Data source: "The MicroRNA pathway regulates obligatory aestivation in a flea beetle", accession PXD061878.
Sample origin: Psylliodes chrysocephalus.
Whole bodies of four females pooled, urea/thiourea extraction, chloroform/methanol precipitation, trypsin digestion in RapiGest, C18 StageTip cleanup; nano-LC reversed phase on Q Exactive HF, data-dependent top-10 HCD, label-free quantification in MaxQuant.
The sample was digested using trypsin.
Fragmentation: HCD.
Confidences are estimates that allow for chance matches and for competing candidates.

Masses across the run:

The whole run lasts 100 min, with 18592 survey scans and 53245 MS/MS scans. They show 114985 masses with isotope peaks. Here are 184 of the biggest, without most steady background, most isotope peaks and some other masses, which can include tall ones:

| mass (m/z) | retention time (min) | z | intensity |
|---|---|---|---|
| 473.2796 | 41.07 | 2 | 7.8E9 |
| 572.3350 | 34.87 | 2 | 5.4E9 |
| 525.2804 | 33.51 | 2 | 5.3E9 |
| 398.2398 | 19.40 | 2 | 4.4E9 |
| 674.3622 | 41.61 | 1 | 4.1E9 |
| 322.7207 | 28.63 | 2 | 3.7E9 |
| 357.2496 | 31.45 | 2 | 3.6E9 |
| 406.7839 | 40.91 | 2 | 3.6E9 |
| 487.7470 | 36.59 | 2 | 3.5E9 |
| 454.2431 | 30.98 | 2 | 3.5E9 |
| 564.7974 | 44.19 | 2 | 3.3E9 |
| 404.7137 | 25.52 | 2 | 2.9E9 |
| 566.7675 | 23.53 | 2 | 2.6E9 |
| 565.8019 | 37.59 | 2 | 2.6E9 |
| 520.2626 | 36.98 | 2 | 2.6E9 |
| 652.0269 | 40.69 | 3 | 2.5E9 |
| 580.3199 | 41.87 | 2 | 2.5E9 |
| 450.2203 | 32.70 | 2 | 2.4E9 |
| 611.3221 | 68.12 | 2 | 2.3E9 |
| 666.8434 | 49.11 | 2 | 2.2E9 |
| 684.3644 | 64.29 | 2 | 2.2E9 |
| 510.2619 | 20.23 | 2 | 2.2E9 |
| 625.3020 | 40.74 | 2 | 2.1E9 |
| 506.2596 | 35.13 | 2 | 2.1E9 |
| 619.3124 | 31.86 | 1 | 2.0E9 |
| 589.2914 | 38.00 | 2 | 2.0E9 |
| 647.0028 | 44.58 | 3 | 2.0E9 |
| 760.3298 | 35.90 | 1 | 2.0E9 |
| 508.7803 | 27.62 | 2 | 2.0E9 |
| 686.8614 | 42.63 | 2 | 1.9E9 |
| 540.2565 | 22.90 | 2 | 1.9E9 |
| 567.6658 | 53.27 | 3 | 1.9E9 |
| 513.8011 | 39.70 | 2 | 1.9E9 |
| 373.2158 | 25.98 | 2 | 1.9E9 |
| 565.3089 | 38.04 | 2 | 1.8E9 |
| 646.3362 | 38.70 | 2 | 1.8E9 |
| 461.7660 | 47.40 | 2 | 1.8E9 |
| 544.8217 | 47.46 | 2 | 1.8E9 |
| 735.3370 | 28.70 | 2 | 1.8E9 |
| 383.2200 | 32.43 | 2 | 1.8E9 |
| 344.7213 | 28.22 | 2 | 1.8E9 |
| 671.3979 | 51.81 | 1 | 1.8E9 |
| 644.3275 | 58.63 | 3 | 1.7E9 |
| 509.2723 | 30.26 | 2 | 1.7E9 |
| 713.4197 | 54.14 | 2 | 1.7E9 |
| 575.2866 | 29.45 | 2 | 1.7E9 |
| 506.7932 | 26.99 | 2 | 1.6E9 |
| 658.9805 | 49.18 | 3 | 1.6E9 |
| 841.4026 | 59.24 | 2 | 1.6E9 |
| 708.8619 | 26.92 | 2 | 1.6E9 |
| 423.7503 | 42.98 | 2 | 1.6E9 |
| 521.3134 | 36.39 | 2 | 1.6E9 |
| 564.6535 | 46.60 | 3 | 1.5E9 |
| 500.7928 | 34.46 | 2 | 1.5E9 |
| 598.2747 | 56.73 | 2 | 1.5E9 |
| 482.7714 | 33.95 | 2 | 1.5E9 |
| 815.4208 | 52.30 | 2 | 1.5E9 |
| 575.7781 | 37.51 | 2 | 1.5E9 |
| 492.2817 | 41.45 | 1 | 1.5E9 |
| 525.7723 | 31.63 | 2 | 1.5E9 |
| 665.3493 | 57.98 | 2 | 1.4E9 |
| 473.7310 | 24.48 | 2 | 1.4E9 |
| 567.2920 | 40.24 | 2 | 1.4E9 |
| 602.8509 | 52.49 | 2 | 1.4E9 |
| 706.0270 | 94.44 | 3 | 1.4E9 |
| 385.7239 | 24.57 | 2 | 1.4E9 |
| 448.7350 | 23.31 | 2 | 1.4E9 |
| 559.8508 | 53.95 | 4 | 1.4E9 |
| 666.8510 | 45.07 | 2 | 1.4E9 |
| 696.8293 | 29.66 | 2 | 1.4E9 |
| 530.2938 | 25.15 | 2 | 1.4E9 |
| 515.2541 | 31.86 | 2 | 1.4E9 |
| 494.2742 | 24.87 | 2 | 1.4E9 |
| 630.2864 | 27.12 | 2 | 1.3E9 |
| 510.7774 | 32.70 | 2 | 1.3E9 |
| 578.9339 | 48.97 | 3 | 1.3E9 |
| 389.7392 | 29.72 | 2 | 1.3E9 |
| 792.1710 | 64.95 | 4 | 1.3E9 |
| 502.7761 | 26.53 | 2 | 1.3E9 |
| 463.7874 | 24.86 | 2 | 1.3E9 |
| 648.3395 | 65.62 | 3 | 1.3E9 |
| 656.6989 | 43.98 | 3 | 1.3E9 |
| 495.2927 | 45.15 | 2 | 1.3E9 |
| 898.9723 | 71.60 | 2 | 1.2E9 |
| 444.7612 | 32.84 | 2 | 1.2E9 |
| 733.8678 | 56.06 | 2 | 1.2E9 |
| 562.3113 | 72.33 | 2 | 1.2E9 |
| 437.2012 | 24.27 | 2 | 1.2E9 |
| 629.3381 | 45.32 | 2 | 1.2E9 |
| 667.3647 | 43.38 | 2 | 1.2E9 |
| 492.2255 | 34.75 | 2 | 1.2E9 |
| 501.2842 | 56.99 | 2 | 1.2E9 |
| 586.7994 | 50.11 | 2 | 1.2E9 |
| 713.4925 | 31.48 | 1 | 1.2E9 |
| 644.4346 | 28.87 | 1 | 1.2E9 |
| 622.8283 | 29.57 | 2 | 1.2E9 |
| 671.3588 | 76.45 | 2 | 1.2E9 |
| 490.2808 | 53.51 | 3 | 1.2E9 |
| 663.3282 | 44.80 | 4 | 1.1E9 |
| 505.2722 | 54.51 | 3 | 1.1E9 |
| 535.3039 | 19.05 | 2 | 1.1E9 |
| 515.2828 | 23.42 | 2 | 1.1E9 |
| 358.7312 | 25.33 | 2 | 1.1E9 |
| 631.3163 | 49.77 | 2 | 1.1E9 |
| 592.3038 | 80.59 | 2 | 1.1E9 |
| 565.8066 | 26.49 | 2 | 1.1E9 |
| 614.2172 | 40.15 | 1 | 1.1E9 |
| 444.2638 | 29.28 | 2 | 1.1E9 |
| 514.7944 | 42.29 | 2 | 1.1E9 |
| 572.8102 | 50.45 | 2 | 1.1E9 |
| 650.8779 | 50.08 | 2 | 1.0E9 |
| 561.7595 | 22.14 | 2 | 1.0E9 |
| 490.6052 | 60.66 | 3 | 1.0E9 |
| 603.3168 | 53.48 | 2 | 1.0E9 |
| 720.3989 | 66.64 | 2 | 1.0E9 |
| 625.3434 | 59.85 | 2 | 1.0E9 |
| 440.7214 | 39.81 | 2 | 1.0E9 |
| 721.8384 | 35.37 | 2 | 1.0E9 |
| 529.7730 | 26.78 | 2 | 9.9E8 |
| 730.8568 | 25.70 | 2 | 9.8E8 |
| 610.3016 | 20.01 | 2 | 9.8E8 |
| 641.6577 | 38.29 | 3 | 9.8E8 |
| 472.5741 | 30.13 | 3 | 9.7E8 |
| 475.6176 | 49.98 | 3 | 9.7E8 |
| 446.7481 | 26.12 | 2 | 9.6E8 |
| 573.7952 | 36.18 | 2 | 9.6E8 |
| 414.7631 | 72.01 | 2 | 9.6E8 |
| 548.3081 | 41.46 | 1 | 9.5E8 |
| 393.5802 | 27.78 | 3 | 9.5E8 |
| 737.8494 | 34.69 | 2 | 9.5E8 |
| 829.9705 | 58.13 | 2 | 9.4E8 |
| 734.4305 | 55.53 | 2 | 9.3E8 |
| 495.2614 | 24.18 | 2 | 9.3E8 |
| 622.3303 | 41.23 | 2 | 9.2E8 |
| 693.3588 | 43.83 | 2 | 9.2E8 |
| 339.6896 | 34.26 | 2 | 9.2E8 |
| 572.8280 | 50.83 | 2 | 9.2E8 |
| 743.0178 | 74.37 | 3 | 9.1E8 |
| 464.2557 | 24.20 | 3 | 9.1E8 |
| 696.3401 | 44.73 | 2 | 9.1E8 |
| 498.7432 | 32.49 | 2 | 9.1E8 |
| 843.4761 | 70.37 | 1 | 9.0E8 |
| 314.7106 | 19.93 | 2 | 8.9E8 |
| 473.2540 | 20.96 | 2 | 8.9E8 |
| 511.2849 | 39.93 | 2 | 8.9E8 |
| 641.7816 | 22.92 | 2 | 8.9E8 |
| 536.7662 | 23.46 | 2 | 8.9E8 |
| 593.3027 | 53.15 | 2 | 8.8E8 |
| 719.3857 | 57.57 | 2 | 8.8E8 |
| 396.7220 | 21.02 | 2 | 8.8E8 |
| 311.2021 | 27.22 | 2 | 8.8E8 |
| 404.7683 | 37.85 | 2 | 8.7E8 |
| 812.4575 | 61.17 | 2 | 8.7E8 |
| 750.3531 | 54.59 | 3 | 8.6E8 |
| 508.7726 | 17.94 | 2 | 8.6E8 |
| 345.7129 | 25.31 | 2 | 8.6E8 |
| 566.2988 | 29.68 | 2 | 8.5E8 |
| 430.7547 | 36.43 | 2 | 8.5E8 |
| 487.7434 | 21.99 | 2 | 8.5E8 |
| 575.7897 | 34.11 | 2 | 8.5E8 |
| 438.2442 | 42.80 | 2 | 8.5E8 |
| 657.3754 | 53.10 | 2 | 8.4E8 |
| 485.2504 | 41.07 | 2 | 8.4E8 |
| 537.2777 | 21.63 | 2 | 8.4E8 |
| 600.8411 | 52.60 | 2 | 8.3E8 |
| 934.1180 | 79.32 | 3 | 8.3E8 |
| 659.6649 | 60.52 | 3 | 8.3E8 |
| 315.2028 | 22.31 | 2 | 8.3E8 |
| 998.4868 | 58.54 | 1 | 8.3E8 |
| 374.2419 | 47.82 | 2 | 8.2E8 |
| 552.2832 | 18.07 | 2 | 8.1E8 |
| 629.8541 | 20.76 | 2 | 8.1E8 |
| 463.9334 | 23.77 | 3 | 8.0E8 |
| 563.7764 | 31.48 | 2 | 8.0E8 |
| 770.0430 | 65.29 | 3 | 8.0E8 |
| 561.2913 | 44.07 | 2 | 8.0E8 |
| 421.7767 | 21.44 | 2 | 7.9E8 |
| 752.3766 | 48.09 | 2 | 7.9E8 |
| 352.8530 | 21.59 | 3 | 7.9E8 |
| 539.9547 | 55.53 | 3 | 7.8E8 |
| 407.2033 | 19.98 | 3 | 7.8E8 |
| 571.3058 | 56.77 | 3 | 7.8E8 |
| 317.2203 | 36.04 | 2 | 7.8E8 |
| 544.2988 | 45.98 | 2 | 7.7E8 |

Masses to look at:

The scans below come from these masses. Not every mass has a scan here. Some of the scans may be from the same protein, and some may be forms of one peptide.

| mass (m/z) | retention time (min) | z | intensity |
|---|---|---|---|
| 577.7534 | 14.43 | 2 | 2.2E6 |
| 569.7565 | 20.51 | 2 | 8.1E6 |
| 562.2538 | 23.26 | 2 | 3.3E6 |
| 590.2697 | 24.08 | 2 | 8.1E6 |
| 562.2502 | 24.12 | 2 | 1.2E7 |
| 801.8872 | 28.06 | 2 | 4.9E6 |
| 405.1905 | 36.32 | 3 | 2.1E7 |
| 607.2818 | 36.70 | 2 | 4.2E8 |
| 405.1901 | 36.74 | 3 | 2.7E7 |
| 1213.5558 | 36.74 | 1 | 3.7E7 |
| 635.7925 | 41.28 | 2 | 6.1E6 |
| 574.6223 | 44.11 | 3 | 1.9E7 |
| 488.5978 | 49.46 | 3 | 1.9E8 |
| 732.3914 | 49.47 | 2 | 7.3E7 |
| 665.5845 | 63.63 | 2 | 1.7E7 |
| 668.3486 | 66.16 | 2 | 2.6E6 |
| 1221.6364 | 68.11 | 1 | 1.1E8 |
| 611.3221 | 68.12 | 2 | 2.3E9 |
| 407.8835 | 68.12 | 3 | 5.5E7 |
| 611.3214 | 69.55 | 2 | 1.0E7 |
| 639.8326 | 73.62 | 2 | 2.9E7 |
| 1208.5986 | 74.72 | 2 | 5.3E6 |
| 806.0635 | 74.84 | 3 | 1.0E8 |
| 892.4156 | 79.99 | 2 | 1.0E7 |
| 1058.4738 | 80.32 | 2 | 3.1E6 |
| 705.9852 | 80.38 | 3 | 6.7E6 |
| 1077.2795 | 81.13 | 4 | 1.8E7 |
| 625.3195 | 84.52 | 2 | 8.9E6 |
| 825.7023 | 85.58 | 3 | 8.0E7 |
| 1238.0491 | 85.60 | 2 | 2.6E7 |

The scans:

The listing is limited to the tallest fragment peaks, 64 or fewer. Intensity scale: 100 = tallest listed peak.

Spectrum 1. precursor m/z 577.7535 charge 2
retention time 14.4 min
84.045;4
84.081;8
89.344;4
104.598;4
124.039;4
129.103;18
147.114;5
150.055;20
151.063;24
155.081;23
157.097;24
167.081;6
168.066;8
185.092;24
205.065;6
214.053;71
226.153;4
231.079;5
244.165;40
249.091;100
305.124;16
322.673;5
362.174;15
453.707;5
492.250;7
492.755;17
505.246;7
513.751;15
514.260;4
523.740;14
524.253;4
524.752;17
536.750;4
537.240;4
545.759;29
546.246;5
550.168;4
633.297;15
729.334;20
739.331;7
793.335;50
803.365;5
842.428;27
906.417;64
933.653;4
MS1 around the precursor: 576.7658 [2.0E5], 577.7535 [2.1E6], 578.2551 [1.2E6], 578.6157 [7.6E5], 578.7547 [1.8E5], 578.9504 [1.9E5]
Peak annotations: 84.05 Q-NH3 immonium; 84.08 K-NH3 immonium; 129.10 y1-H2O; 147.11 y1; 185.09 b2-CH4SO; 226.15 y2-H2O; 231.08 b2-H2O; 244.17 y2; 249.09 b2; 362.17 b3; 453.71 y7++; 505.25 y4; 545.76 prec-CH4SO++; 633.30 y5; 729.33 y6-CH4SO; 793.34 y6; 906.42 y7
Candidate sequences:
1. TM[Oxidation]IC[Carbamidomethyl]QNM[Oxidation]PK (0.99)
Source protein: Uncharacterized protein (PSYICH_LOCUS2493, A0A9P0CHA6)

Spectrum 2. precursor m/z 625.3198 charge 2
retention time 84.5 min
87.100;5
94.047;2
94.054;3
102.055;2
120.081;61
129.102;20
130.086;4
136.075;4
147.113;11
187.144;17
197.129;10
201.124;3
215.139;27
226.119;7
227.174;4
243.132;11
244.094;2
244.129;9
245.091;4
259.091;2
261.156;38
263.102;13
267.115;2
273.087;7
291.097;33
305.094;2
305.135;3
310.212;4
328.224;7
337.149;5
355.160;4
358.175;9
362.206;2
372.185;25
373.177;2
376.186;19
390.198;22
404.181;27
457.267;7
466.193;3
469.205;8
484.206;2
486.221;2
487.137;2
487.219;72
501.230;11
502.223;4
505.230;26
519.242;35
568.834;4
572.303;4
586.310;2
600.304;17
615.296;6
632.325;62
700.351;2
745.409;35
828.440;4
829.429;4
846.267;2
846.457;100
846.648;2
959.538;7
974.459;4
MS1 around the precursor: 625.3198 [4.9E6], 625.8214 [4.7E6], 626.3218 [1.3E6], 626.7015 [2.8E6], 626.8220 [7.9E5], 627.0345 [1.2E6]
Peak annotations: 102.06 E immonium; 120.08 F immonium; 129.10 y1-H2O; 130.09 y1-NH3; 147.11 y1; 187.14 int(IT-CO); 197.13 int(IT-H2O); 215.14 int(IT); 227.17 int(IL); 243.13 int(LE); 244.09 int(EN); 244.13 y2-NH3; 259.09 int(EE); 261.16 y2; 263.10 a2; 273.09 b2-H2O; 291.10 b2; 310.21 int(ITI-H2O); 328.22 int(ITI); 362.21 int(FIT); 372.19 y3-H2O; 376.19 a3; 390.20 y3; 404.18 b3; 457.27 int(TILE); 486.22 int(LEEN); 487.22 b4-H2O; 501.23 y4-H2O; 505.23 b4; 519.24 y4; 600.30 b5-H2O; 615.30 y5-NH3; 632.33 y5; 745.41 y6; 828.44 y7-H2O; 829.43 y7-NH3; 846.46 y7; 959.54 y8
Candidate sequences:
1. [Formyl]-DFITILEENK (0.90)
Source protein: Uncharacterized protein (PSYICH_LOCUS2493, A0A9P0CHA6)

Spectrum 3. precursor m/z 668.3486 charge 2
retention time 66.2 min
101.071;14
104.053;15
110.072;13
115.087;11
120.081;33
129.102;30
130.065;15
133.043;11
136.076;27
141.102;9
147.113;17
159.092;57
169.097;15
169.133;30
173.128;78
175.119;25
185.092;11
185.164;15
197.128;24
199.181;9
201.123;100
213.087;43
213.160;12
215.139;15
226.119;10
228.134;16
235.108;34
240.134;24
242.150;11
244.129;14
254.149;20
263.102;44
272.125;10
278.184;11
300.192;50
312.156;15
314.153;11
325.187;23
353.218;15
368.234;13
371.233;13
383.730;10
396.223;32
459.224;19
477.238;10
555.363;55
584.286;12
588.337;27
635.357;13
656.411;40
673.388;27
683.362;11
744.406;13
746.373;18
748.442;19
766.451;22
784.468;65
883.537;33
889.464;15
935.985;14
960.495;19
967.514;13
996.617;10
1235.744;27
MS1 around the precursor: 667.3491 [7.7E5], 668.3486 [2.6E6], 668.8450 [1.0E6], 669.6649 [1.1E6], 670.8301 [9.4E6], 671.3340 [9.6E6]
Peak annotations: 120.08 F immonium; 235.11 a2; 244.13 y2-NH3; 263.10 b2; 459.22 b4-H2O; 477.24 b4; 746.37 y6; 960.50 y8
Candidate sequences:
1. DFITILEENKN (0.50)
Source protein: Uncharacterized protein (PSYICH_LOCUS2493, A0A9P0CHA6), if the peptide is right

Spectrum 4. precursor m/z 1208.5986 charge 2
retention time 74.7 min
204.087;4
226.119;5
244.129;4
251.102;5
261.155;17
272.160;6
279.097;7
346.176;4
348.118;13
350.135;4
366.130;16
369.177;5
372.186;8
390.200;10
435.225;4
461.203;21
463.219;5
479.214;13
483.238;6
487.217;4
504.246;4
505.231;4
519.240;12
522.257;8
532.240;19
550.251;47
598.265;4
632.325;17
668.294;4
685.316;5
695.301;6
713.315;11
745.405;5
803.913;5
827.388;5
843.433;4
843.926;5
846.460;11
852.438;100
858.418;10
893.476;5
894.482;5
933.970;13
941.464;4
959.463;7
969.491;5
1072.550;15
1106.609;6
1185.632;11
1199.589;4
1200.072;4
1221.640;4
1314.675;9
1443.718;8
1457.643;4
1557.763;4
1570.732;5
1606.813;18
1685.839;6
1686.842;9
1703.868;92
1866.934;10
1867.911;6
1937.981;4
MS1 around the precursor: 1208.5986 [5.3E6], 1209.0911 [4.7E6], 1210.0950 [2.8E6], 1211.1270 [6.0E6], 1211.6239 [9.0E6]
Against scan 2, this peptide measures about 1166.56 Da heavier. Recurring here: that scan's y2, y3, y4, y5, y6 and y7. Shifted by that mass: scan 2's b2 to 1457.64 (b12 here), b3 to 1570.73 (b13 here).
Peak annotations: 244.13 y2-NH3; 251.10 a2; 261.16 y2; 272.16 int(SLA); 279.10 b2; 348.12 b3-H2O; 366.13 b3; 372.19 y3-H2O; 390.20 y3; 435.23 int(YSLA); 461.20 b4-H2O; 479.21 b4; 483.24 int(PPC[Carbamidomethyl]K); 519.24 y4; 522.26 a5; 532.24 b5-H2O; 550.25 b5; 598.27 int(PPC[Carbamidomethyl]KD); 632.33 y5; 685.32 a6; 695.30 b6-H2O; 713.32 b6; 745.41 y6; 803.91 y13++; 827.39 b14-H2O++; 843.43 y14-H2O++; 843.93 y14-NH3++; 846.46 y7; 852.44 y14++; 933.97 y15++; 969.49 y16++; 1106.61 y9; 1199.59 prec-H2O++; 1200.07 prec-NH3++; 1221.64 y10; 1457.64 b12; 1570.73 b13; 1606.81 y13; 1685.84 y14-H2O; 1686.84 y14-NH3; 1703.87 y14; 1866.93 y15; 1937.98 y16
Candidate sequences:
1. DYSLAYPPC[Carbamidomethyl]KDFITILEENK (0.90)
Source protein: Uncharacterized protein (PSYICH_LOCUS2493, A0A9P0CHA6)

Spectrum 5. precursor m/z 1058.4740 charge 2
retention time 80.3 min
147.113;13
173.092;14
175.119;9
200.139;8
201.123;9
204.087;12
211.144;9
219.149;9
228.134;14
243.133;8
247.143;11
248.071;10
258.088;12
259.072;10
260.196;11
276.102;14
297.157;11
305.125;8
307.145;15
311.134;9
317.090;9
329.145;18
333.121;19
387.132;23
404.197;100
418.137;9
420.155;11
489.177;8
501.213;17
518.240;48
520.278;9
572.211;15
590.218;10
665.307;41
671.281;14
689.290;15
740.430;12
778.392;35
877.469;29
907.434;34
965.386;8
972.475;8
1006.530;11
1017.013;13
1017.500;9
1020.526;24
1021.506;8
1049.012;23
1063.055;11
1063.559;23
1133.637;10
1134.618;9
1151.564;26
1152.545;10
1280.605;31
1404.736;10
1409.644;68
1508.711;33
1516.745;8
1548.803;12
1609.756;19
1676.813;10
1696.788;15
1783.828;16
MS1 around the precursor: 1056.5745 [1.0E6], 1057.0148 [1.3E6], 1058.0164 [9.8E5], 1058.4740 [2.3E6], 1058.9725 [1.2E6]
Peak annotations: 147.11 y1; 173.09 b2; 201.12 int(TV); 243.13 int(LE); 248.07 int(C[Carbamidomethyl]S); 305.13 a3; 307.15 y2; 333.12 b3; 404.20 y3; 420.16 b4; 489.18 b5-H2O; 501.21 y4-NH3; 518.24 y4; 590.22 b6-H2O; 665.31 y5; 689.29 b7-H2O; 778.39 y6; 907.43 y7; 965.39 b9; 1020.53 y8; 1151.56 y9; 1280.61 y10; 1409.64 y11; 1508.71 y12; 1609.76 y13; 1696.79 y14; 1783.83 y15
Candidate sequences:
1. TAC[Carbamidomethyl]SSTVEEMLEIFNPC[Carbamidomethyl]K (0.99)
Source protein: Uncharacterized protein (PSYICH_LOCUS2493, A0A9P0CHA6)

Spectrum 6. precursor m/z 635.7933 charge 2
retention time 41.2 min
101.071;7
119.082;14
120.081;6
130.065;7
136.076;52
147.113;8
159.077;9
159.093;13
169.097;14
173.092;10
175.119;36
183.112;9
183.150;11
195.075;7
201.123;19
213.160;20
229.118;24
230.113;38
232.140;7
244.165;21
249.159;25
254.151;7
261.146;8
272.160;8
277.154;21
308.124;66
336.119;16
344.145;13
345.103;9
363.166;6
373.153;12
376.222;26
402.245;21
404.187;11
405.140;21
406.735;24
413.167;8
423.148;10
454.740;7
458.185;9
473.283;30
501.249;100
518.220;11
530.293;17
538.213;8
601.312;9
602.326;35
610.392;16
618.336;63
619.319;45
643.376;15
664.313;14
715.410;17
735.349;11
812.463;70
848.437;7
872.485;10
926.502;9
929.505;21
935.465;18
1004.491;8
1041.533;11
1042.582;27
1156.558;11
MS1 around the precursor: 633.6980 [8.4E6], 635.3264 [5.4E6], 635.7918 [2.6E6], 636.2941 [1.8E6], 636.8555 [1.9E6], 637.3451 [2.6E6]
Peak annotations: 136.08 Y immonium; 147.11 y1; 254.15 int(SLA-H2O); 272.16 int(SLA); 308.12 a2; 336.12 b2; 405.14 b3-H2O; 423.15 b3; 501.25 y4; 518.22 b4-H2O; 664.31 y5; 735.35 y6; 848.44 y7; 935.47 y8
Candidate sequences:
1. [Carbamidomethyl]-DYSLAYPPC[Carbamidomethyl]K (0.65)
2. D[Carbamidomethyl]YSLAYPPC[Carbamidomethyl]K (0.05)
Source protein: Uncharacterized protein (PSYICH_LOCUS2493, A0A9P0CHA6), if the peptide is right

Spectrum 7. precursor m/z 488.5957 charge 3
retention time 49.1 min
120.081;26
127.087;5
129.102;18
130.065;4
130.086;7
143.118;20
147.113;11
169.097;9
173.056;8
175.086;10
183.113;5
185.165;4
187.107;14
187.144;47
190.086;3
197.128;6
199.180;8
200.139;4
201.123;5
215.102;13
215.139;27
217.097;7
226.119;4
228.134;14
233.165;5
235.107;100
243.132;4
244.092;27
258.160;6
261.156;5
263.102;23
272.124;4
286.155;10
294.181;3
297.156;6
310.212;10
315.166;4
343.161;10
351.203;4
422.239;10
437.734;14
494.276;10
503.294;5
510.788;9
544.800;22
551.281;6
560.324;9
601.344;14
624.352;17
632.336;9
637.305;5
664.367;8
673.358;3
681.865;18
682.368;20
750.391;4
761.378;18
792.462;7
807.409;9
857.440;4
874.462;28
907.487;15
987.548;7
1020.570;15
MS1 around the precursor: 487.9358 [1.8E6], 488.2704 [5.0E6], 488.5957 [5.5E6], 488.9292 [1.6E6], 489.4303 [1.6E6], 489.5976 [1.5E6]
Peak annotations: 120.08 F immonium; 129.10 y1-H2O; 130.09 y1-NH3; 147.11 y1; 235.11 a2; 261.16 y2; 263.10 b2; 437.73 y7++; 494.28 y8++; 503.29 y4; 544.80 y9++; 601.34 y10++; 632.34 y5; 761.38 y6; 857.44 y7-NH3; 874.46 y7; 987.55 y8
Candidate sequences:
1. DFITILEENKNK (0.99)
Source protein: Uncharacterized protein (PSYICH_LOCUS2493, A0A9P0CHA6)
Probable second peptide in the scan: VDGAVLDKLEAGFK (3+, m/z 487.94): 215.10 b2; 272.12 b3; 294.18 y2; 343.16 b4; 351.20 y3; 422.24 y4; 551.28 y5; 664.37 y6; 792.46 y7; 907.49 y8; 1020.57 y9

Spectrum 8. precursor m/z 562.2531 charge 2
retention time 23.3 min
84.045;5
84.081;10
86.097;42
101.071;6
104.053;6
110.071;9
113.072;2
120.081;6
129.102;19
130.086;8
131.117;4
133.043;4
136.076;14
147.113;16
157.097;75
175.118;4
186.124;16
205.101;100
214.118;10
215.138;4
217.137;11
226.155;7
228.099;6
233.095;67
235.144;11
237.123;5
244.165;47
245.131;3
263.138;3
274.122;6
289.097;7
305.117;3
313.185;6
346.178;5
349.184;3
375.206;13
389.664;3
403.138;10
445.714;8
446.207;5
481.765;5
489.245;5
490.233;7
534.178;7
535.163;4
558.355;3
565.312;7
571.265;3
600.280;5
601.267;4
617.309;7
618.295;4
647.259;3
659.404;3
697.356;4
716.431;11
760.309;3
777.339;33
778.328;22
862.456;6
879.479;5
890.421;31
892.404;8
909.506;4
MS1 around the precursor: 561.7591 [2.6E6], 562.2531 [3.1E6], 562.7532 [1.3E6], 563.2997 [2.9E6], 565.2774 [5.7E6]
Peak annotations: 84.05 Q-NH3 immonium; 84.08 K-NH3 immonium; 86.10 L/I immonium; 101.07 Q immonium; 104.05 M immonium; 129.10 y1-H2O; 130.09 y1-NH3; 133.04 C(cam) immonium; 147.11 y1; 205.10 a2; 217.14 int(MI-CO); 226.16 y2-H2O; 233.10 b2; 244.17 y2; 245.13 int(MI); 274.12 int(IC[Carbamidomethyl]); 289.10 int(C[Carbamidomethyl]Q); 346.18 b3; 375.21 y3; 389.66 y6++; 446.21 y7++; 490.23 y4; 535.16 int(C[Carbamidomethyl]QN[Deamidated]M); 601.27 y5-NH3; 618.30 y5; 778.33 y6
Candidate sequences:
1. TMIC[Carbamidomethyl]QN[Deamidated]MPK (0.50)
2. TMIC[Carbamidomethyl]QNMPK isolated at M+1 (0.45)
3. TMIC[Carbamidomethyl]Q[Deamidated]NMPK (0.05)
Source protein: Uncharacterized protein (PSYICH_LOCUS2493, A0A9P0CHA6)

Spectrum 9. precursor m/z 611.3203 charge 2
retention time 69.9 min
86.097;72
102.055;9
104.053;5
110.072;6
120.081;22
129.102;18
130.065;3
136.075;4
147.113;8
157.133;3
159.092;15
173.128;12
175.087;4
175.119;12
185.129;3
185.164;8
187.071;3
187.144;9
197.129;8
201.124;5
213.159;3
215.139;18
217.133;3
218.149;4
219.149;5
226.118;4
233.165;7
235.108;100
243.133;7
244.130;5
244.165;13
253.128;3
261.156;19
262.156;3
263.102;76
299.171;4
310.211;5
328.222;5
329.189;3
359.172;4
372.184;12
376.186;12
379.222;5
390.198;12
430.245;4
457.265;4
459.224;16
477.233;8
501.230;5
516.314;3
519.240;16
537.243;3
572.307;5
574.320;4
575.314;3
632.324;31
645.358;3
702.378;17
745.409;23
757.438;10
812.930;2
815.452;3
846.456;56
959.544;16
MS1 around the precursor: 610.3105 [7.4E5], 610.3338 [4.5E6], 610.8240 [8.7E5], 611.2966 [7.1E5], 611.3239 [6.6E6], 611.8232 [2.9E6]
Compared with scan 2, this peptide measures about 28.00 Da lighter. The peaks in common include that scan's y1, y2, y3, y4, y5, y6, y7 and y8. Moved by the same mass: scan 2's b2 to 263.10, b3 to 376.19, b4 to 477.23.
Peak annotations: 86.10 L/I immonium; 102.06 E immonium; 120.08 F immonium; 129.10 y1-H2O; 147.11 y1; 187.14 int(IT-CO); 197.13 int(IT-H2O); 215.14 int(IT); 235.11 a2; 243.13 int(LE); 244.13 y2-NH3; 261.16 y2; 263.10 b2; 310.21 int(ITI-H2O); 328.22 int(ITI); 372.18 y3-H2O; 376.19 b3; 390.20 y3; 457.27 int(TILE); 459.22 b4-H2O; 477.23 b4; 501.23 y4-H2O; 519.24 y4; 572.31 b5-H2O; 632.32 y5; 745.41 y6; 846.46 y7; 959.54 y8
Candidate sequences:
1. DFITILEENK (0.99)
Source protein: Uncharacterized protein (PSYICH_LOCUS2493, A0A9P0CHA6)

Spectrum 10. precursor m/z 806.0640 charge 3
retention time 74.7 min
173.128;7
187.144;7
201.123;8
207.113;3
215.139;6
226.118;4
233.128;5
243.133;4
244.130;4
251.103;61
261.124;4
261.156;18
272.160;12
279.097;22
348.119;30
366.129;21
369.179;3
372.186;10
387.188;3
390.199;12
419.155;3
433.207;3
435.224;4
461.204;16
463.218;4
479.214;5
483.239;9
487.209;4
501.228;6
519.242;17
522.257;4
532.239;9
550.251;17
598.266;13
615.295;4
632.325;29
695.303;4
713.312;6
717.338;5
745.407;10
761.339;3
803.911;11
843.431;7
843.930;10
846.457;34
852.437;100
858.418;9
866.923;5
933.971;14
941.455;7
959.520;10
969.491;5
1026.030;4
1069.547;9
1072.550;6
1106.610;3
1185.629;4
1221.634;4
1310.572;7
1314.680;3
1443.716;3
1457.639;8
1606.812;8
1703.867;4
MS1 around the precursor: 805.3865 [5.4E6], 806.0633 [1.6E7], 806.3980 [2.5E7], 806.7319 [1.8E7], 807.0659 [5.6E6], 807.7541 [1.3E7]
The same neutral mass as scan 4, in a different charge state and at about the same time. Shared peaks include that scan's y9, y10, y13, y13++, y14, y14++, y15++ and y16++.
Peak annotations: 173.13 int(SL-CO); 187.14 int(IT-CO); 201.12 int(SL); 215.14 int(IT); 233.13 int(YP-CO); 243.13 int(LE); 244.13 y2-NH3; 251.10 a2; 261.12 int(YP); 261.16 y2; 272.16 int(SLA); 279.10 b2; 348.12 b3-H2O; 366.13 b3; 372.19 y3-H2O; 390.20 y3; 435.22 int(YSLA); 461.20 b4-H2O; 479.21 b4; 483.24 int(PPC[Carbamidomethyl]K); 501.23 y4-H2O; 519.24 y4; 522.26 a5; 532.24 b5-H2O; 550.25 b5; 598.27 int(PPC[Carbamidomethyl]KD); 615.30 y5-NH3; 632.33 y5; 695.30 b6-H2O; 713.31 b6; 745.41 y6; 803.91 y13++; 843.43 y14-H2O++; 843.93 y14-NH3++; 846.46 y7; 852.44 y14++; 933.97 y15++; 969.49 y16++; 1026.03 y17++; 1069.55 y18++; 1106.61 y9; 1221.63 y10; 1310.57 b11; 1457.64 b12; 1606.81 y13; 1703.87 y14
Candidate sequences:
1. DYSLAYPPC[Carbamidomethyl]KDFITILEENK (0.99)
Source protein: Uncharacterized protein (PSYICH_LOCUS2493, A0A9P0CHA6)

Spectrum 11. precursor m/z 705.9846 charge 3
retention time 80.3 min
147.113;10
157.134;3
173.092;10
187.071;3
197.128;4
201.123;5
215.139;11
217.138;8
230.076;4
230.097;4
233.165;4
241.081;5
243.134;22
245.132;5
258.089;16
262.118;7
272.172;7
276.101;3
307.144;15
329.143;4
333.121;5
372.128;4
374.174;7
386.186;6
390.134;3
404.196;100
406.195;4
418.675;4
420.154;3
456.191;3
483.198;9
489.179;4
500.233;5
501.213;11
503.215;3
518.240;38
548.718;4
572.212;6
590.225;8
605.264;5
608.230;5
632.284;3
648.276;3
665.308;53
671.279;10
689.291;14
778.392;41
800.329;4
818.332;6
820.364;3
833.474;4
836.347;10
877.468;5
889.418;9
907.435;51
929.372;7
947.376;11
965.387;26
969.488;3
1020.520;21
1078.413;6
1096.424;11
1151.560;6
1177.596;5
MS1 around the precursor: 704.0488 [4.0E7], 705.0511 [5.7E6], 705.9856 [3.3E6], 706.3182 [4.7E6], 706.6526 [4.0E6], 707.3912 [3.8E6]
Same neutral mass as scan 5, in a different charge state and at about the same time. The peaks in common include that scan's y2, y3, y4, y5, y6, y7, y8 and y9.
Peak annotations: 147.11 y1; 173.09 b2; 201.12 int(TV); 215.14 int(LE-CO); 217.14 int(ML-CO); 230.10 int(PC[Carbamidomethyl]-CO); 243.13 int(LE); 245.13 int(ML); 258.09 int(PC[Carbamidomethyl]); 262.12 int(FN); 307.14 y2; 333.12 b3; 374.17 int(EML); 386.19 y3-H2O; 390.13 int(EEM); 404.20 y3; 420.15 b4; 489.18 b5-H2O; 500.23 y4-H2O; 501.21 y4-NH3; 503.22 int(EEML); 518.24 y4; 590.23 b6-H2O; 608.23 b6; 648.28 y5-NH3; 665.31 y5; 689.29 b7-H2O; 778.39 y6; 818.33 b8-H2O; 836.35 b8; 889.42 y7-H2O; 907.44 y7; 947.38 b9-H2O; 965.39 b9; 1020.52 y8; 1078.41 b10-H2O; 1096.42 b10; 1151.56 y9
Candidate sequences:
1. TAC[Carbamidomethyl]SSTVEEMLEIFNPC[Carbamidomethyl]K (0.99)
Source protein: Uncharacterized protein (PSYICH_LOCUS2493, A0A9P0CHA6)

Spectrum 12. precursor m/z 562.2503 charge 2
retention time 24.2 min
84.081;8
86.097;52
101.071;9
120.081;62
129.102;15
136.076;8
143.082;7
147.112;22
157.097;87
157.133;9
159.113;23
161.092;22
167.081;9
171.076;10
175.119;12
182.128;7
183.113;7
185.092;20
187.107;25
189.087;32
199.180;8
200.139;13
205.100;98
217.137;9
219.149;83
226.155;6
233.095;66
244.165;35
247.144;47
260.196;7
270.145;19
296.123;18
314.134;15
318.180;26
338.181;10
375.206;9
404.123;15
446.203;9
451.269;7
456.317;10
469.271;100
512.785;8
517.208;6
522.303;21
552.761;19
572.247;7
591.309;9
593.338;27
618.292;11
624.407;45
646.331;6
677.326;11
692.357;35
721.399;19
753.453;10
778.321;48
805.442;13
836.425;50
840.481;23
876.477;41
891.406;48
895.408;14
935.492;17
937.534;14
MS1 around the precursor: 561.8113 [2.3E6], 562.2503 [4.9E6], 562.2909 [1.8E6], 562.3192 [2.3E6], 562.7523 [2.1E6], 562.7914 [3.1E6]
Peak annotations: 84.08 K-NH3 immonium; 86.10 L/I immonium; 101.07 Q immonium; 129.10 y1-H2O; 147.11 y1; 205.10 a2; 226.16 y2-H2O; 233.10 b2; 244.17 y2; 318.18 a3; 375.21 y3; 404.12 int(C[Carbamidomethyl]QN[Deamidated]); 446.20 y7++; 517.21 int(IC[Carbamidomethyl]QN[Deamidated]); 618.29 y5; 778.32 y6; 891.41 y7
Candidate sequences:
1. TMIC[Carbamidomethyl]QN[Deamidated]MPK (0.55)
2. TMIC[Carbamidomethyl]Q[Deamidated]NMPK (0.40)
Source protein: Uncharacterized protein (PSYICH_LOCUS2493, A0A9P0CHA6)

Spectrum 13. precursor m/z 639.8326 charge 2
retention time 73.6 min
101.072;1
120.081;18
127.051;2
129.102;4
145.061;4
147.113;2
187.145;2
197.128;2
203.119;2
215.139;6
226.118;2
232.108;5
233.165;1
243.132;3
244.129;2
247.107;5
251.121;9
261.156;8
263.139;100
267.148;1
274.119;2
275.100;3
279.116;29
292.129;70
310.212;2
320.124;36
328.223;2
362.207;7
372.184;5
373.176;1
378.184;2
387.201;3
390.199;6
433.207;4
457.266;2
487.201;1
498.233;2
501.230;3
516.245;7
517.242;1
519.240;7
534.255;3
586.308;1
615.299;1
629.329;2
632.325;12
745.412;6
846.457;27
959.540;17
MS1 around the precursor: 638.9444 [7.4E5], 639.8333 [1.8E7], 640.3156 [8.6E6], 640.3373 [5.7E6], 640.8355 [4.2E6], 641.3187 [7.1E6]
Against scan 9, this peptide measures about 57.02 Da heavier. The peaks in common include scan 9's y1, y2, y3, y4, y5, y6, y7 and y8. Shifted by that mass: that scan's b2 to 320.12, b3 to 433.21, b4 to 534.26.
Peak annotations: 120.08 F immonium; 129.10 y1-H2O; 145.06 a1; 147.11 y1; 187.15 int(IT-CO); 197.13 int(IT-H2O); 215.14 int(IT); 243.13 int(LE); 244.13 y2-NH3; 261.16 y2; 292.13 a2; 310.21 int(ITI-H2O); 320.12 b2; 328.22 int(ITI); 362.21 int(FIT); 372.18 y3-H2O; 373.18 y3-NH3; 390.20 y3; 433.21 b3; 457.27 int(TILE); 501.23 y4-H2O; 516.25 b4-H2O; 519.24 y4; 534.26 b4; 615.30 y5-NH3; 629.33 b5-H2O; 632.33 y5; 745.41 y6; 846.46 y7; 959.54 y8
Candidate sequences:
1. [Carbamidomethyl]-DFITILEENK (0.70)
Source protein: Uncharacterized protein (PSYICH_LOCUS2493, A0A9P0CHA6), if the peptide is right

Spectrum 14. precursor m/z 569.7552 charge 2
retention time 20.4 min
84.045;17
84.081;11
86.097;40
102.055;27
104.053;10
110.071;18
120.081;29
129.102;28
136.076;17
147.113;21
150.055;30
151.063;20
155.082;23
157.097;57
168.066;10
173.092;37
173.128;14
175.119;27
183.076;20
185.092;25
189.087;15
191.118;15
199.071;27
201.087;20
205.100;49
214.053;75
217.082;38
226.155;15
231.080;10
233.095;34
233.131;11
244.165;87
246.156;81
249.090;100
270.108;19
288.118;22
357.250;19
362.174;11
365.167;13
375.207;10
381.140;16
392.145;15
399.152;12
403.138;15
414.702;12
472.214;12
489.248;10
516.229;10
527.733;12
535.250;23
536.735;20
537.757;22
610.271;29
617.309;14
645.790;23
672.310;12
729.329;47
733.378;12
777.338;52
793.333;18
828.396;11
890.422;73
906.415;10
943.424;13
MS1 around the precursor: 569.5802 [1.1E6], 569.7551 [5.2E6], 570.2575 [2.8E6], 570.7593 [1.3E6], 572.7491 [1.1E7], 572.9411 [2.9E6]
Relative to scan 1, this peptide measures about 16.00 Da lighter. Recurring here: scan 1's b2, b3, y1 and y2. Moved by the same mass: scan 1's y4 to 489.25, y5 to 617.31, y6 to 777.34, y7 to 890.42.
Peak annotations: 84.05 Q-NH3 immonium; 84.08 K-NH3 immonium; 86.10 L/I immonium; 104.05 M immonium; 129.10 y1-H2O; 147.11 y1; 185.09 b2-CH4SO; 226.16 y2-H2O; 231.08 b2-H2O; 244.17 y2; 249.09 b2; 362.17 b3; 375.21 y3; 403.14 int(C[Carbamidomethyl]QN); 489.25 y4; 537.76 prec-CH4SO++; 617.31 y5; 777.34 y6; 890.42 y7
Candidate sequences:
1. TM[Oxidation]IC[Carbamidomethyl]QNMPK (0.99)
Source protein: Uncharacterized protein (PSYICH_LOCUS2493, A0A9P0CHA6)
Probable second peptide in the scan: EASEAFEDVGHSSDAR (3+, m/z 569.58): 175.12 y1; 201.09 b2; 246.16 y2; 288.12 b3; 535.25 y5; 672.31 y6; 729.33 y7; 828.40 y8; 943.42 y9

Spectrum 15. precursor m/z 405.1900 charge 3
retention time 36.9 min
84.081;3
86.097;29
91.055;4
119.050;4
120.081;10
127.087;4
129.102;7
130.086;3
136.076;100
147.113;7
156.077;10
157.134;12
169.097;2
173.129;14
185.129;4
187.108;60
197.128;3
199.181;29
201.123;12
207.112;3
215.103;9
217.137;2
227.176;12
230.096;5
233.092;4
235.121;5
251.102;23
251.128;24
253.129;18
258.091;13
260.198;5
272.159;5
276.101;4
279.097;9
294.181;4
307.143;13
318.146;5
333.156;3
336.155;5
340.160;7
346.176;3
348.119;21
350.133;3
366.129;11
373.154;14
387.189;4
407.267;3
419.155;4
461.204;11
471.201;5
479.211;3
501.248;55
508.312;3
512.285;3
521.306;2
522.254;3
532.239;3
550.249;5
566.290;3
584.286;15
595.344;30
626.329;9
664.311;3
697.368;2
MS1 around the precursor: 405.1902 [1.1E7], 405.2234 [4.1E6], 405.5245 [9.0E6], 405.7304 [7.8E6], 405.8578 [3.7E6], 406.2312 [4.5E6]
Compared with scan 10, the neutral mass is about 1202.62 Da lighter. The peaks in common include scan 10's b2, b3, b4 and b5. Shifted by that mass, divided by the ion's charge: scan 10's y14 to 501.25 (y4 here), y14++ to 251.13 (y4++ here).
Peak annotations: 84.08 K-NH3 immonium; 86.10 L/I immonium; 129.10 y1-H2O; 130.09 y1-NH3; 136.08 Y immonium; 147.11 y1; 157.13 int(LA-CO); 173.13 int(SL-CO); 185.13 int(LA); 201.12 int(SL); 230.10 int(PC[Carbamidomethyl]-CO); 251.10 a2; 251.13 y4++; 258.09 int(PC[Carbamidomethyl]); 272.16 int(SLA); 279.10 b2; 307.14 y2; 348.12 b3-H2O; 366.13 b3; 461.20 b4-H2O; 479.21 b4; 501.25 y4; 522.25 a5; 532.24 b5-H2O; 550.25 b5; 664.31 y5
Candidate sequences:
1. DYSLAYPPC[Carbamidomethyl]K (0.99)
Source protein: Uncharacterized protein (PSYICH_LOCUS2493, A0A9P0CHA6)

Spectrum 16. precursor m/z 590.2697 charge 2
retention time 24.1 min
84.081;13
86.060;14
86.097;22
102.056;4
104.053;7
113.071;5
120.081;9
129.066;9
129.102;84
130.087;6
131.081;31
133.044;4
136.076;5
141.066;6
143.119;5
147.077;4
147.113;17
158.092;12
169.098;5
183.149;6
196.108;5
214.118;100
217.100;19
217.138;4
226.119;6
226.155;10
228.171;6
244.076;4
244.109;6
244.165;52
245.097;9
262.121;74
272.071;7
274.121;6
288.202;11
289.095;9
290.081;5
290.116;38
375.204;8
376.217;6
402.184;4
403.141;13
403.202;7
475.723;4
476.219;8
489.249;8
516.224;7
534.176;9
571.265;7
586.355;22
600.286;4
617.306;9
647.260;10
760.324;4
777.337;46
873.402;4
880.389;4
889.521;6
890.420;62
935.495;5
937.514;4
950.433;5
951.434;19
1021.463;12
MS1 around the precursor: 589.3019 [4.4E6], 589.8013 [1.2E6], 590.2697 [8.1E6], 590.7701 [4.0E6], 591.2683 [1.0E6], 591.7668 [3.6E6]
Against scan 14, this peptide measures about 41.03 Da heavier. Shared peaks include that scan's y1, y2, y3, y4, y5, y6 and y7. Shifted by that mass: that scan's b2 to 290.12, b3 to 403.20.
Peak annotations: 84.08 K-NH3 immonium; 86.10 L/I immonium; 104.05 M immonium; 129.10 y1-H2O; 130.09 y1-NH3; 131.08 a1; 133.04 C(cam) immonium; 147.11 y1; 226.16 y2-H2O; 244.17 y2; 262.12 a2; 274.12 int(IC[Carbamidomethyl]); 289.10 int(C[Carbamidomethyl]Q); 290.12 b2; 375.20 y3; 403.14 int(C[Carbamidomethyl]QN); 403.20 b3; 489.25 y4; 516.22 int(IC[Carbamidomethyl]QN); 534.18 int(C[Carbamidomethyl]QNM); 600.29 y5-NH3; 617.31 y5; 777.34 y6; 873.40 y7-NH3; 890.42 y7; 1021.46 y8
Candidate sequences:
1. [Carbamidomethyl]-TMIC[Carbamidomethyl]QNMPK (0.80)
Source protein: Uncharacterized protein (PSYICH_LOCUS2493, A0A9P0CHA6), if the peptide is right

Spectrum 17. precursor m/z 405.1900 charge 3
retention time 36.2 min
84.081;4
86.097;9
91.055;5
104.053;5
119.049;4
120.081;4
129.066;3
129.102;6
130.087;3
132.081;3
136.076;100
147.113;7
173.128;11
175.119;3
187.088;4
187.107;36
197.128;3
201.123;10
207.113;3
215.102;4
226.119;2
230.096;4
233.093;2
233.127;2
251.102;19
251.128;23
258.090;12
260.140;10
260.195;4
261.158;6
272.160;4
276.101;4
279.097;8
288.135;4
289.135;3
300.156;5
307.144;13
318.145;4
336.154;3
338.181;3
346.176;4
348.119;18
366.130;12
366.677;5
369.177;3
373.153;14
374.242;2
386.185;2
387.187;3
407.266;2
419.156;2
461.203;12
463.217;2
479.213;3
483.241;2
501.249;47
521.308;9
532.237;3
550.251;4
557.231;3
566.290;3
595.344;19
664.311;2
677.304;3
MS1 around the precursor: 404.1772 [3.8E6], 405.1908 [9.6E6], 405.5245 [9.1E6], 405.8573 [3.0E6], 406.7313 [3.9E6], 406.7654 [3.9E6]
The same precursor as scan 15. Shared peaks include that scan's b3, b4, b5, y1, y2, y4, y4++ and y5.
Peak annotations: 84.08 K-NH3 immonium; 86.10 L/I immonium; 129.10 y1-H2O; 130.09 y1-NH3; 136.08 Y immonium; 147.11 y1; 173.13 int(SL-CO); 201.12 int(SL); 230.10 int(PC[Carbamidomethyl]-CO); 251.10 a2; 251.13 y4++; 258.09 int(PC[Carbamidomethyl]); 272.16 int(SLA); 279.10 b2; 289.14 y2-H2O; 307.14 y2; 348.12 b3-H2O; 366.13 b3; 386.19 y3-H2O; 461.20 b4-H2O; 479.21 b4; 483.24 y4-H2O; 501.25 y4; 532.24 b5-H2O; 550.25 b5; 664.31 y5
Candidate sequences:
1. DYSLAYPPC[Carbamidomethyl]K (0.99)
Source protein: Uncharacterized protein (PSYICH_LOCUS2493, A0A9P0CHA6)

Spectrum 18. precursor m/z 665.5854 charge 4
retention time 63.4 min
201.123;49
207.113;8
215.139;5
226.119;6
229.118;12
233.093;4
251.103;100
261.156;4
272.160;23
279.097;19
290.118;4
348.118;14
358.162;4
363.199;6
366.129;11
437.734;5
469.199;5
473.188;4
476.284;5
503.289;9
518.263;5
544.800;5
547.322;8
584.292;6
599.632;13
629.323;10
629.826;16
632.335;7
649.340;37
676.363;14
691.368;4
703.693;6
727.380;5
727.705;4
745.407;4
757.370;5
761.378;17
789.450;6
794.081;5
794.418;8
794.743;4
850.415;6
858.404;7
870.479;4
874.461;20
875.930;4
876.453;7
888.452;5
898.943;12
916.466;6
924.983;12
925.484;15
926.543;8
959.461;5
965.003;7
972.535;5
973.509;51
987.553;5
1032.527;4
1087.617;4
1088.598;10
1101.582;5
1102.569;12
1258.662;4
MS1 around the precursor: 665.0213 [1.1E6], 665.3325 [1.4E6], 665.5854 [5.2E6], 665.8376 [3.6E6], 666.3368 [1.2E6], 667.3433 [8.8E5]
Peak annotations: 201.12 int(SL); 215.14 int(IT); 251.10 a2; 261.16 y2; 272.16 int(SLA); 279.10 b2; 348.12 b3-H2O; 366.13 b3; 437.73 y7++; 503.29 y4; 544.80 y9++; 632.34 y5; 649.34 y16+++; 703.69 y17+++; 727.38 y18+++; 761.38 y6; 794.08 y20+++; 794.42 y20+++ M+1; 874.46 y7; 876.45 y14++; 916.47 y15-NH3++; 924.98 y15++; 925.48 y15++ M+1; 965.00 y16-NH3++; 973.51 y16++; 987.55 y8; 1088.60 y9
Candidate sequences:
1. DYSLAYPPC[Carbamidomethyl]KDFITILEENKNK isolated at M+1 (0.99)
Source protein: Uncharacterized protein (PSYICH_LOCUS2493, A0A9P0CHA6)

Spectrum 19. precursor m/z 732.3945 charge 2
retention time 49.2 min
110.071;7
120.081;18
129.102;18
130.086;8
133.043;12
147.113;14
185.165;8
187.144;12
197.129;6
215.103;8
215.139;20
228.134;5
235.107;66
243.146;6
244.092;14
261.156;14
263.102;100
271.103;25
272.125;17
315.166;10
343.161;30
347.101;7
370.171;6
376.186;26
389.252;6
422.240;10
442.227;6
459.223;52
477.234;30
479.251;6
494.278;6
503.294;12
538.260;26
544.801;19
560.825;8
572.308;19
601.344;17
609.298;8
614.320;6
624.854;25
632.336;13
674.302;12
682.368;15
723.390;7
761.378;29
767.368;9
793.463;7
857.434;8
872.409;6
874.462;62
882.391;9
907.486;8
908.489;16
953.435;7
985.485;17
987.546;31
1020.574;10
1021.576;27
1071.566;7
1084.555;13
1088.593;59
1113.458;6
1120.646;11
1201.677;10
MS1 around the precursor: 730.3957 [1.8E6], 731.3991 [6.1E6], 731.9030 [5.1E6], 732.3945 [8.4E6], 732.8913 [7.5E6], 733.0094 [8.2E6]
Same neutral mass as scan 7, in a different charge state and at about the same time. The peaks in common include that scan's y4, y5, y6, y7, y8, y8++, y9++ and y10++.
Peak annotations: 120.08 F immonium; 129.10 y1-H2O; 130.09 y1-NH3; 147.11 y1; 187.14 int(IT-CO); 197.13 int(IT-H2O); 215.14 int(IT); 235.11 a2; 243.15 y2-H2O; 244.09 int(EN); 261.16 y2; 263.10 b2; 376.19 b3; 389.25 y3; 459.22 b4-H2O; 477.23 b4; 494.28 y8++; 503.29 y4; 544.80 y9++; 572.31 b5-H2O; 601.34 y10++; 614.32 y5-H2O; 632.34 y5; 723.39 prec-H2O++; 761.38 y6; 857.43 y7-NH3; 874.46 y7; 987.55 y8; 1071.57 y9-NH3; 1088.59 y9; 1201.68 y10
Candidate sequences:
1. DFITILEENKNK (0.99)
Source protein: Uncharacterized protein (PSYICH_LOCUS2493, A0A9P0CHA6)

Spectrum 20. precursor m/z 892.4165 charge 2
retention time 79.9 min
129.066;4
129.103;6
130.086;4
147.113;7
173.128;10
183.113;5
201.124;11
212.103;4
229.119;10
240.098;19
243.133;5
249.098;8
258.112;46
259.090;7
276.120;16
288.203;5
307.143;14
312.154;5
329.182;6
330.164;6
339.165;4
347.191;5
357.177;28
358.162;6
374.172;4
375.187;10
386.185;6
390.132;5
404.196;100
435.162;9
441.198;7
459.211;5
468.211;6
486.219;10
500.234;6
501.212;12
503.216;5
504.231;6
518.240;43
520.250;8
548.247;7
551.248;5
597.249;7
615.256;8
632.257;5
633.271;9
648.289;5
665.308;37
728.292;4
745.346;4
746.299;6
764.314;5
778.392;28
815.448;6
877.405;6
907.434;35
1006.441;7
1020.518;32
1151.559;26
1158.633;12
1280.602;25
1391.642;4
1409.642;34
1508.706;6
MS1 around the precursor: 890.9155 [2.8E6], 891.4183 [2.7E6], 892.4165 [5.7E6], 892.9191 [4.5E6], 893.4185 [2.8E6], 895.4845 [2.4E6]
Against scan 11, the neutral mass is about 332.11 Da lighter. The peaks in common include scan 11's y2, y3, y4, y5, y6, y7, y8 and y9. Shifted by that mass: that scan's b6 to 276.12 (b3 here), b8 to 504.23 (b5 here), b9 to 633.27 (b6 here), b10 to 764.31 (b7 here).
Peak annotations: 129.10 y1-H2O; 130.09 y1-NH3; 147.11 y1; 173.13 int(TV-CO); 183.11 int(TV-H2O); 201.12 int(TV); 212.10 int(NP); 229.12 int(VE); 243.13 int(LE); 258.11 b3-H2O; 276.12 b3; 307.14 y2; 312.15 int(TVE-H2O); 330.16 int(TVE); 347.19 a4; 357.18 b4-H2O; 358.16 int(VEE); 374.17 int(EML); 375.19 b4; 386.19 y3-H2O; 390.13 int(EEM); 404.20 y3; 459.21 int(TVEE); 486.22 b5-H2O; 501.21 y4-NH3; 503.22 int(EEML); 504.23 b5; 518.24 y4; 633.27 b6; 665.31 y5; 746.30 b7-H2O; 764.31 b7; 778.39 y6; 877.41 b8; 907.43 y7; 1006.44 b9; 1020.52 y8; 1151.56 y9; 1280.60 y10; 1391.64 y11-H2O; 1409.64 y11; 1508.71 y12
Candidate sequences:
1. SSTVEEMLEIFNPC[Carbamidomethyl]K (0.99)
Source protein: Uncharacterized protein (PSYICH_LOCUS2493, A0A9P0CHA6)

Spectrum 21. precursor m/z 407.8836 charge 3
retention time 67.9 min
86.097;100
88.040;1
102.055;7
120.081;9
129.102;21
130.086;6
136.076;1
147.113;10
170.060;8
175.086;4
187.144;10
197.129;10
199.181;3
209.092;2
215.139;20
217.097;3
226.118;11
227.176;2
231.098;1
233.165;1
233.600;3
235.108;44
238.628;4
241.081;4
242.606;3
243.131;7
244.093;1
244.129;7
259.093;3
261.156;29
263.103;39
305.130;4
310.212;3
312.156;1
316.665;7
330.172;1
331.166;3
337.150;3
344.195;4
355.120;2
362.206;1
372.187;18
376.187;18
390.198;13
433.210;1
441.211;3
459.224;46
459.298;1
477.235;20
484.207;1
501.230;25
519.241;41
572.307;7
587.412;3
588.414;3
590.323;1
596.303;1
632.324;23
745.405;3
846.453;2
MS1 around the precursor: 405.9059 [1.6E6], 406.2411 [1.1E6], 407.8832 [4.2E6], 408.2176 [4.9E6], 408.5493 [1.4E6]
Same neutral mass as scan 9, at another charge, but 2 min earlier. The peaks in common include that scan's b4, y1, y2, y3, y4, y5, y6 and y7.
Peak annotations: 86.10 L/I immonium; 88.04 a1; 102.06 E immonium; 120.08 F immonium; 129.10 y1-H2O; 130.09 y1-NH3; 147.11 y1; 187.14 int(IT-CO); 197.13 int(IT-H2O); 199.18 int(IL-CO); 215.14 int(IT); 227.18 int(IL); 231.10 int(EE-CO); 235.11 a2; 241.08 int(EE-H2O); 244.09 int(EN); 244.13 y2-NH3; 259.09 int(EE); 261.16 y2; 263.10 b2; 316.67 y5++; 344.20 int(FIT-H2O); 362.21 int(FIT); 372.19 y3-H2O; 376.19 b3; 390.20 y3; 459.22 b4-H2O; 477.24 b4; 501.23 y4-H2O; 519.24 y4; 572.31 b5-H2O; 590.32 b5; 632.32 y5; 745.41 y6; 846.45 y7
Candidate sequences:
1. DFITILEENK (0.99)
Source protein: Uncharacterized protein (PSYICH_LOCUS2493, A0A9P0CHA6)

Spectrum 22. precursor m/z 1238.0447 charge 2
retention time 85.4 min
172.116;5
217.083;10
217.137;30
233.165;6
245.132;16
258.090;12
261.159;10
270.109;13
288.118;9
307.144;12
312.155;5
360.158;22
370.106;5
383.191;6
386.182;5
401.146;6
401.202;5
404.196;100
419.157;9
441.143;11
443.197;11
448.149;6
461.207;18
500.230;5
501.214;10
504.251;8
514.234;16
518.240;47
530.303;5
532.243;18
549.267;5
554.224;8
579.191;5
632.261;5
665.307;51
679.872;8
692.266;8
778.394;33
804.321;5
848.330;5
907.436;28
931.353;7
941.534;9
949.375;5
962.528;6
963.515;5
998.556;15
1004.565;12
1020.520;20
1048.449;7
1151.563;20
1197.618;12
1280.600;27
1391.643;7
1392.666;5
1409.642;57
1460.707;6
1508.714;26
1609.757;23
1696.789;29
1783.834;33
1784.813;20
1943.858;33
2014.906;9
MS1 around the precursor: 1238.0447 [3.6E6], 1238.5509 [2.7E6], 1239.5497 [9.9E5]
Compared with scan 5, the neutral mass is about 359.14 Da heavier. Recurring here: that scan's y8, y9, y10, y11, y12, y13, y14 and y15. Shifted by that mass: scan 5's b2 to 532.24 (b5 here).
Peak annotations: 217.08 int(DT); 217.14 a2; 233.17 int(IF-CO); 245.13 b2; 258.09 int(PC[Carbamidomethyl]); 261.16 int(IF); 270.11 int(DTA-H2O); 288.12 int(DTA); 307.14 y2; 360.16 b3; 401.20 int(IDTA); 404.20 y3; 443.20 b4-H2O; 448.15 int(DTAC[Carbamidomethyl]); 461.21 b4; 500.23 y4-H2O; 501.21 y4-NH3; 504.25 a5; 514.23 b5-H2O; 518.24 y4; 532.24 b5; 665.31 y5; 778.39 y6; 848.33 b8-H2O; 907.44 y7; 949.38 b9-H2O; 1020.52 y8; 1048.45 b10-H2O; 1151.56 y9; 1280.60 y10; 1391.64 y11-H2O; 1409.64 y11; 1508.71 y12; 1609.76 y13; 1696.79 y14; 1783.83 y15; 1943.86 y16; 2014.91 y17
Candidate sequences:
1. MIDTAC[Carbamidomethyl]SSTVEEMLEIFNPC[Carbamidomethyl]K (0.99)
Source protein: Uncharacterized protein (PSYICH_LOCUS2493, A0A9P0CHA6)

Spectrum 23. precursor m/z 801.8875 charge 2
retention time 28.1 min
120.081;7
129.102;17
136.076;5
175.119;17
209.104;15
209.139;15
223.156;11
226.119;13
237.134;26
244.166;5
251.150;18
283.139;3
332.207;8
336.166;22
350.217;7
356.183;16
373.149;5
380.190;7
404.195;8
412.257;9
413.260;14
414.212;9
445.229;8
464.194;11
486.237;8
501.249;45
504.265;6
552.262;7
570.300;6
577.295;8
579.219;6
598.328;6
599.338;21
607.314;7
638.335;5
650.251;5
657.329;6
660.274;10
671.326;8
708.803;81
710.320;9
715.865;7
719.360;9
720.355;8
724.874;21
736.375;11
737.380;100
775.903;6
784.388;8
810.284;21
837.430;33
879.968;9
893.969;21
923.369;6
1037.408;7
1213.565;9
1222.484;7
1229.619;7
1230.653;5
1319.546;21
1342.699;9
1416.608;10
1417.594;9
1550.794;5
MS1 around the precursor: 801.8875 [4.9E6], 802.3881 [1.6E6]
Peak annotations: 120.08 F immonium; 129.10 y1-H2O; 136.08 Y immonium; 404.20 y3; 501.25 y4; 671.33 y11++; 1213.57 y10
Candidate sequences:
1. FNKDYSLAYPPC[Carbamidomethyl]K (0.90)
Source protein: Uncharacterized protein (PSYICH_LOCUS2493, A0A9P0CHA6)

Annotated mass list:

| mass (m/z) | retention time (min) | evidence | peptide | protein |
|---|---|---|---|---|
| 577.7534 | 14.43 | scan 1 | TM[Oxidation]IC[Carbamidomethyl]QNM[Oxidation]PK | Uncharacterized protein (A0A9P0CHA6) |
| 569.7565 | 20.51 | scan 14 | TM[Oxidation]IC[Carbamidomethyl]QNMPK | Uncharacterized protein (A0A9P0CHA6) |
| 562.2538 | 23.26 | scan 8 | TMIC[Carbamidomethyl]QN[Deamidated]MPK (modification uncertain) | Uncharacterized protein (A0A9P0CHA6) |
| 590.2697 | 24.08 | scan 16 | [Carbamidomethyl]-TMIC[Carbamidomethyl]QNMPK (uncertain) | Uncharacterized protein (A0A9P0CHA6), if the peptide is right |
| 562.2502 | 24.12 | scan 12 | TMIC[Carbamidomethyl]QN[Deamidated]MPK (site uncertain) | Uncharacterized protein (A0A9P0CHA6) |
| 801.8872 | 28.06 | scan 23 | FNKDYSLAYPPC[Carbamidomethyl]K | Uncharacterized protein (A0A9P0CHA6) |
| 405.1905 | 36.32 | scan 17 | DYSLAYPPC[Carbamidomethyl]K | Uncharacterized protein (A0A9P0CHA6) |
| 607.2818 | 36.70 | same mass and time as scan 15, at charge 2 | DYSLAYPPC[Carbamidomethyl]K | Uncharacterized protein (A0A9P0CHA6) |
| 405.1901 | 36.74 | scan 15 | DYSLAYPPC[Carbamidomethyl]K | Uncharacterized protein (A0A9P0CHA6) |
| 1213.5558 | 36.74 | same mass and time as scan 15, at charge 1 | DYSLAYPPC[Carbamidomethyl]K | Uncharacterized protein (A0A9P0CHA6) |
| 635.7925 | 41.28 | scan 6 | [Carbamidomethyl]-DYSLAYPPC[Carbamidomethyl]K (uncertain) | Uncharacterized protein (A0A9P0CHA6), if the peptide is right |
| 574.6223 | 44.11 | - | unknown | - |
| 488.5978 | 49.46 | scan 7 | DFITILEENKNK | Uncharacterized protein (A0A9P0CHA6) |
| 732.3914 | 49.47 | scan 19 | DFITILEENKNK | Uncharacterized protein (A0A9P0CHA6) |
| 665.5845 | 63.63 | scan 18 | DYSLAYPPC[Carbamidomethyl]KDFITILEENKNK isolated at M+1 | Uncharacterized protein (A0A9P0CHA6) |
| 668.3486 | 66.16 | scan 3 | DFITILEENKN (uncertain) | Uncharacterized protein (A0A9P0CHA6), if the peptide is right |
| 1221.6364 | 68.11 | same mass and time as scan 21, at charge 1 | DFITILEENK | Uncharacterized protein (A0A9P0CHA6) |
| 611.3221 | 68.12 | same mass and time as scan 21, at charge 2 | DFITILEENK | Uncharacterized protein (A0A9P0CHA6) |
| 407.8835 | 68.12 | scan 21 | DFITILEENK | Uncharacterized protein (A0A9P0CHA6) |
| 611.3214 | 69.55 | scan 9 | DFITILEENK | Uncharacterized protein (A0A9P0CHA6) |
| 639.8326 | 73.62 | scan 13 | [Carbamidomethyl]-DFITILEENK (uncertain) | Uncharacterized protein (A0A9P0CHA6), if the peptide is right |
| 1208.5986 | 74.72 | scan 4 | DYSLAYPPC[Carbamidomethyl]KDFITILEENK | Uncharacterized protein (A0A9P0CHA6) |
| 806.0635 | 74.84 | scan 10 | DYSLAYPPC[Carbamidomethyl]KDFITILEENK | Uncharacterized protein (A0A9P0CHA6) |
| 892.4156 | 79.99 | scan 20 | SSTVEEMLEIFNPC[Carbamidomethyl]K | Uncharacterized protein (A0A9P0CHA6) |
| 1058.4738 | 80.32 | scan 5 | TAC[Carbamidomethyl]SSTVEEMLEIFNPC[Carbamidomethyl]K | Uncharacterized protein (A0A9P0CHA6) |
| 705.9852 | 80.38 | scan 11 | TAC[Carbamidomethyl]SSTVEEMLEIFNPC[Carbamidomethyl]K | Uncharacterized protein (A0A9P0CHA6) |
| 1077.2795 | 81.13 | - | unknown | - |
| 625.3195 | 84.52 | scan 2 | [Formyl]-DFITILEENK | Uncharacterized protein (A0A9P0CHA6) |
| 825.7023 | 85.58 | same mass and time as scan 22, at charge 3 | MIDTAC[Carbamidomethyl]SSTVEEMLEIFNPC[Carbamidomethyl]K | Uncharacterized protein (A0A9P0CHA6) |
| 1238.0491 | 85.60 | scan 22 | MIDTAC[Carbamidomethyl]SSTVEEMLEIFNPC[Carbamidomethyl]K | Uncharacterized protein (A0A9P0CHA6) |

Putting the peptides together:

- Scans 1, 2, 4, 5, 7, 8, 9, 10, 11, 12, 14, 15, 17, 18, 19, 20, 21, 22 and 23: 10 peptides of Uncharacterized protein (PSYICH_LOCUS2493, A0A9P0CHA6). These scans cover residues 130-175 and 180-188 of its 227 residues. Scans 3, 6, 13 and 16 may belong here too.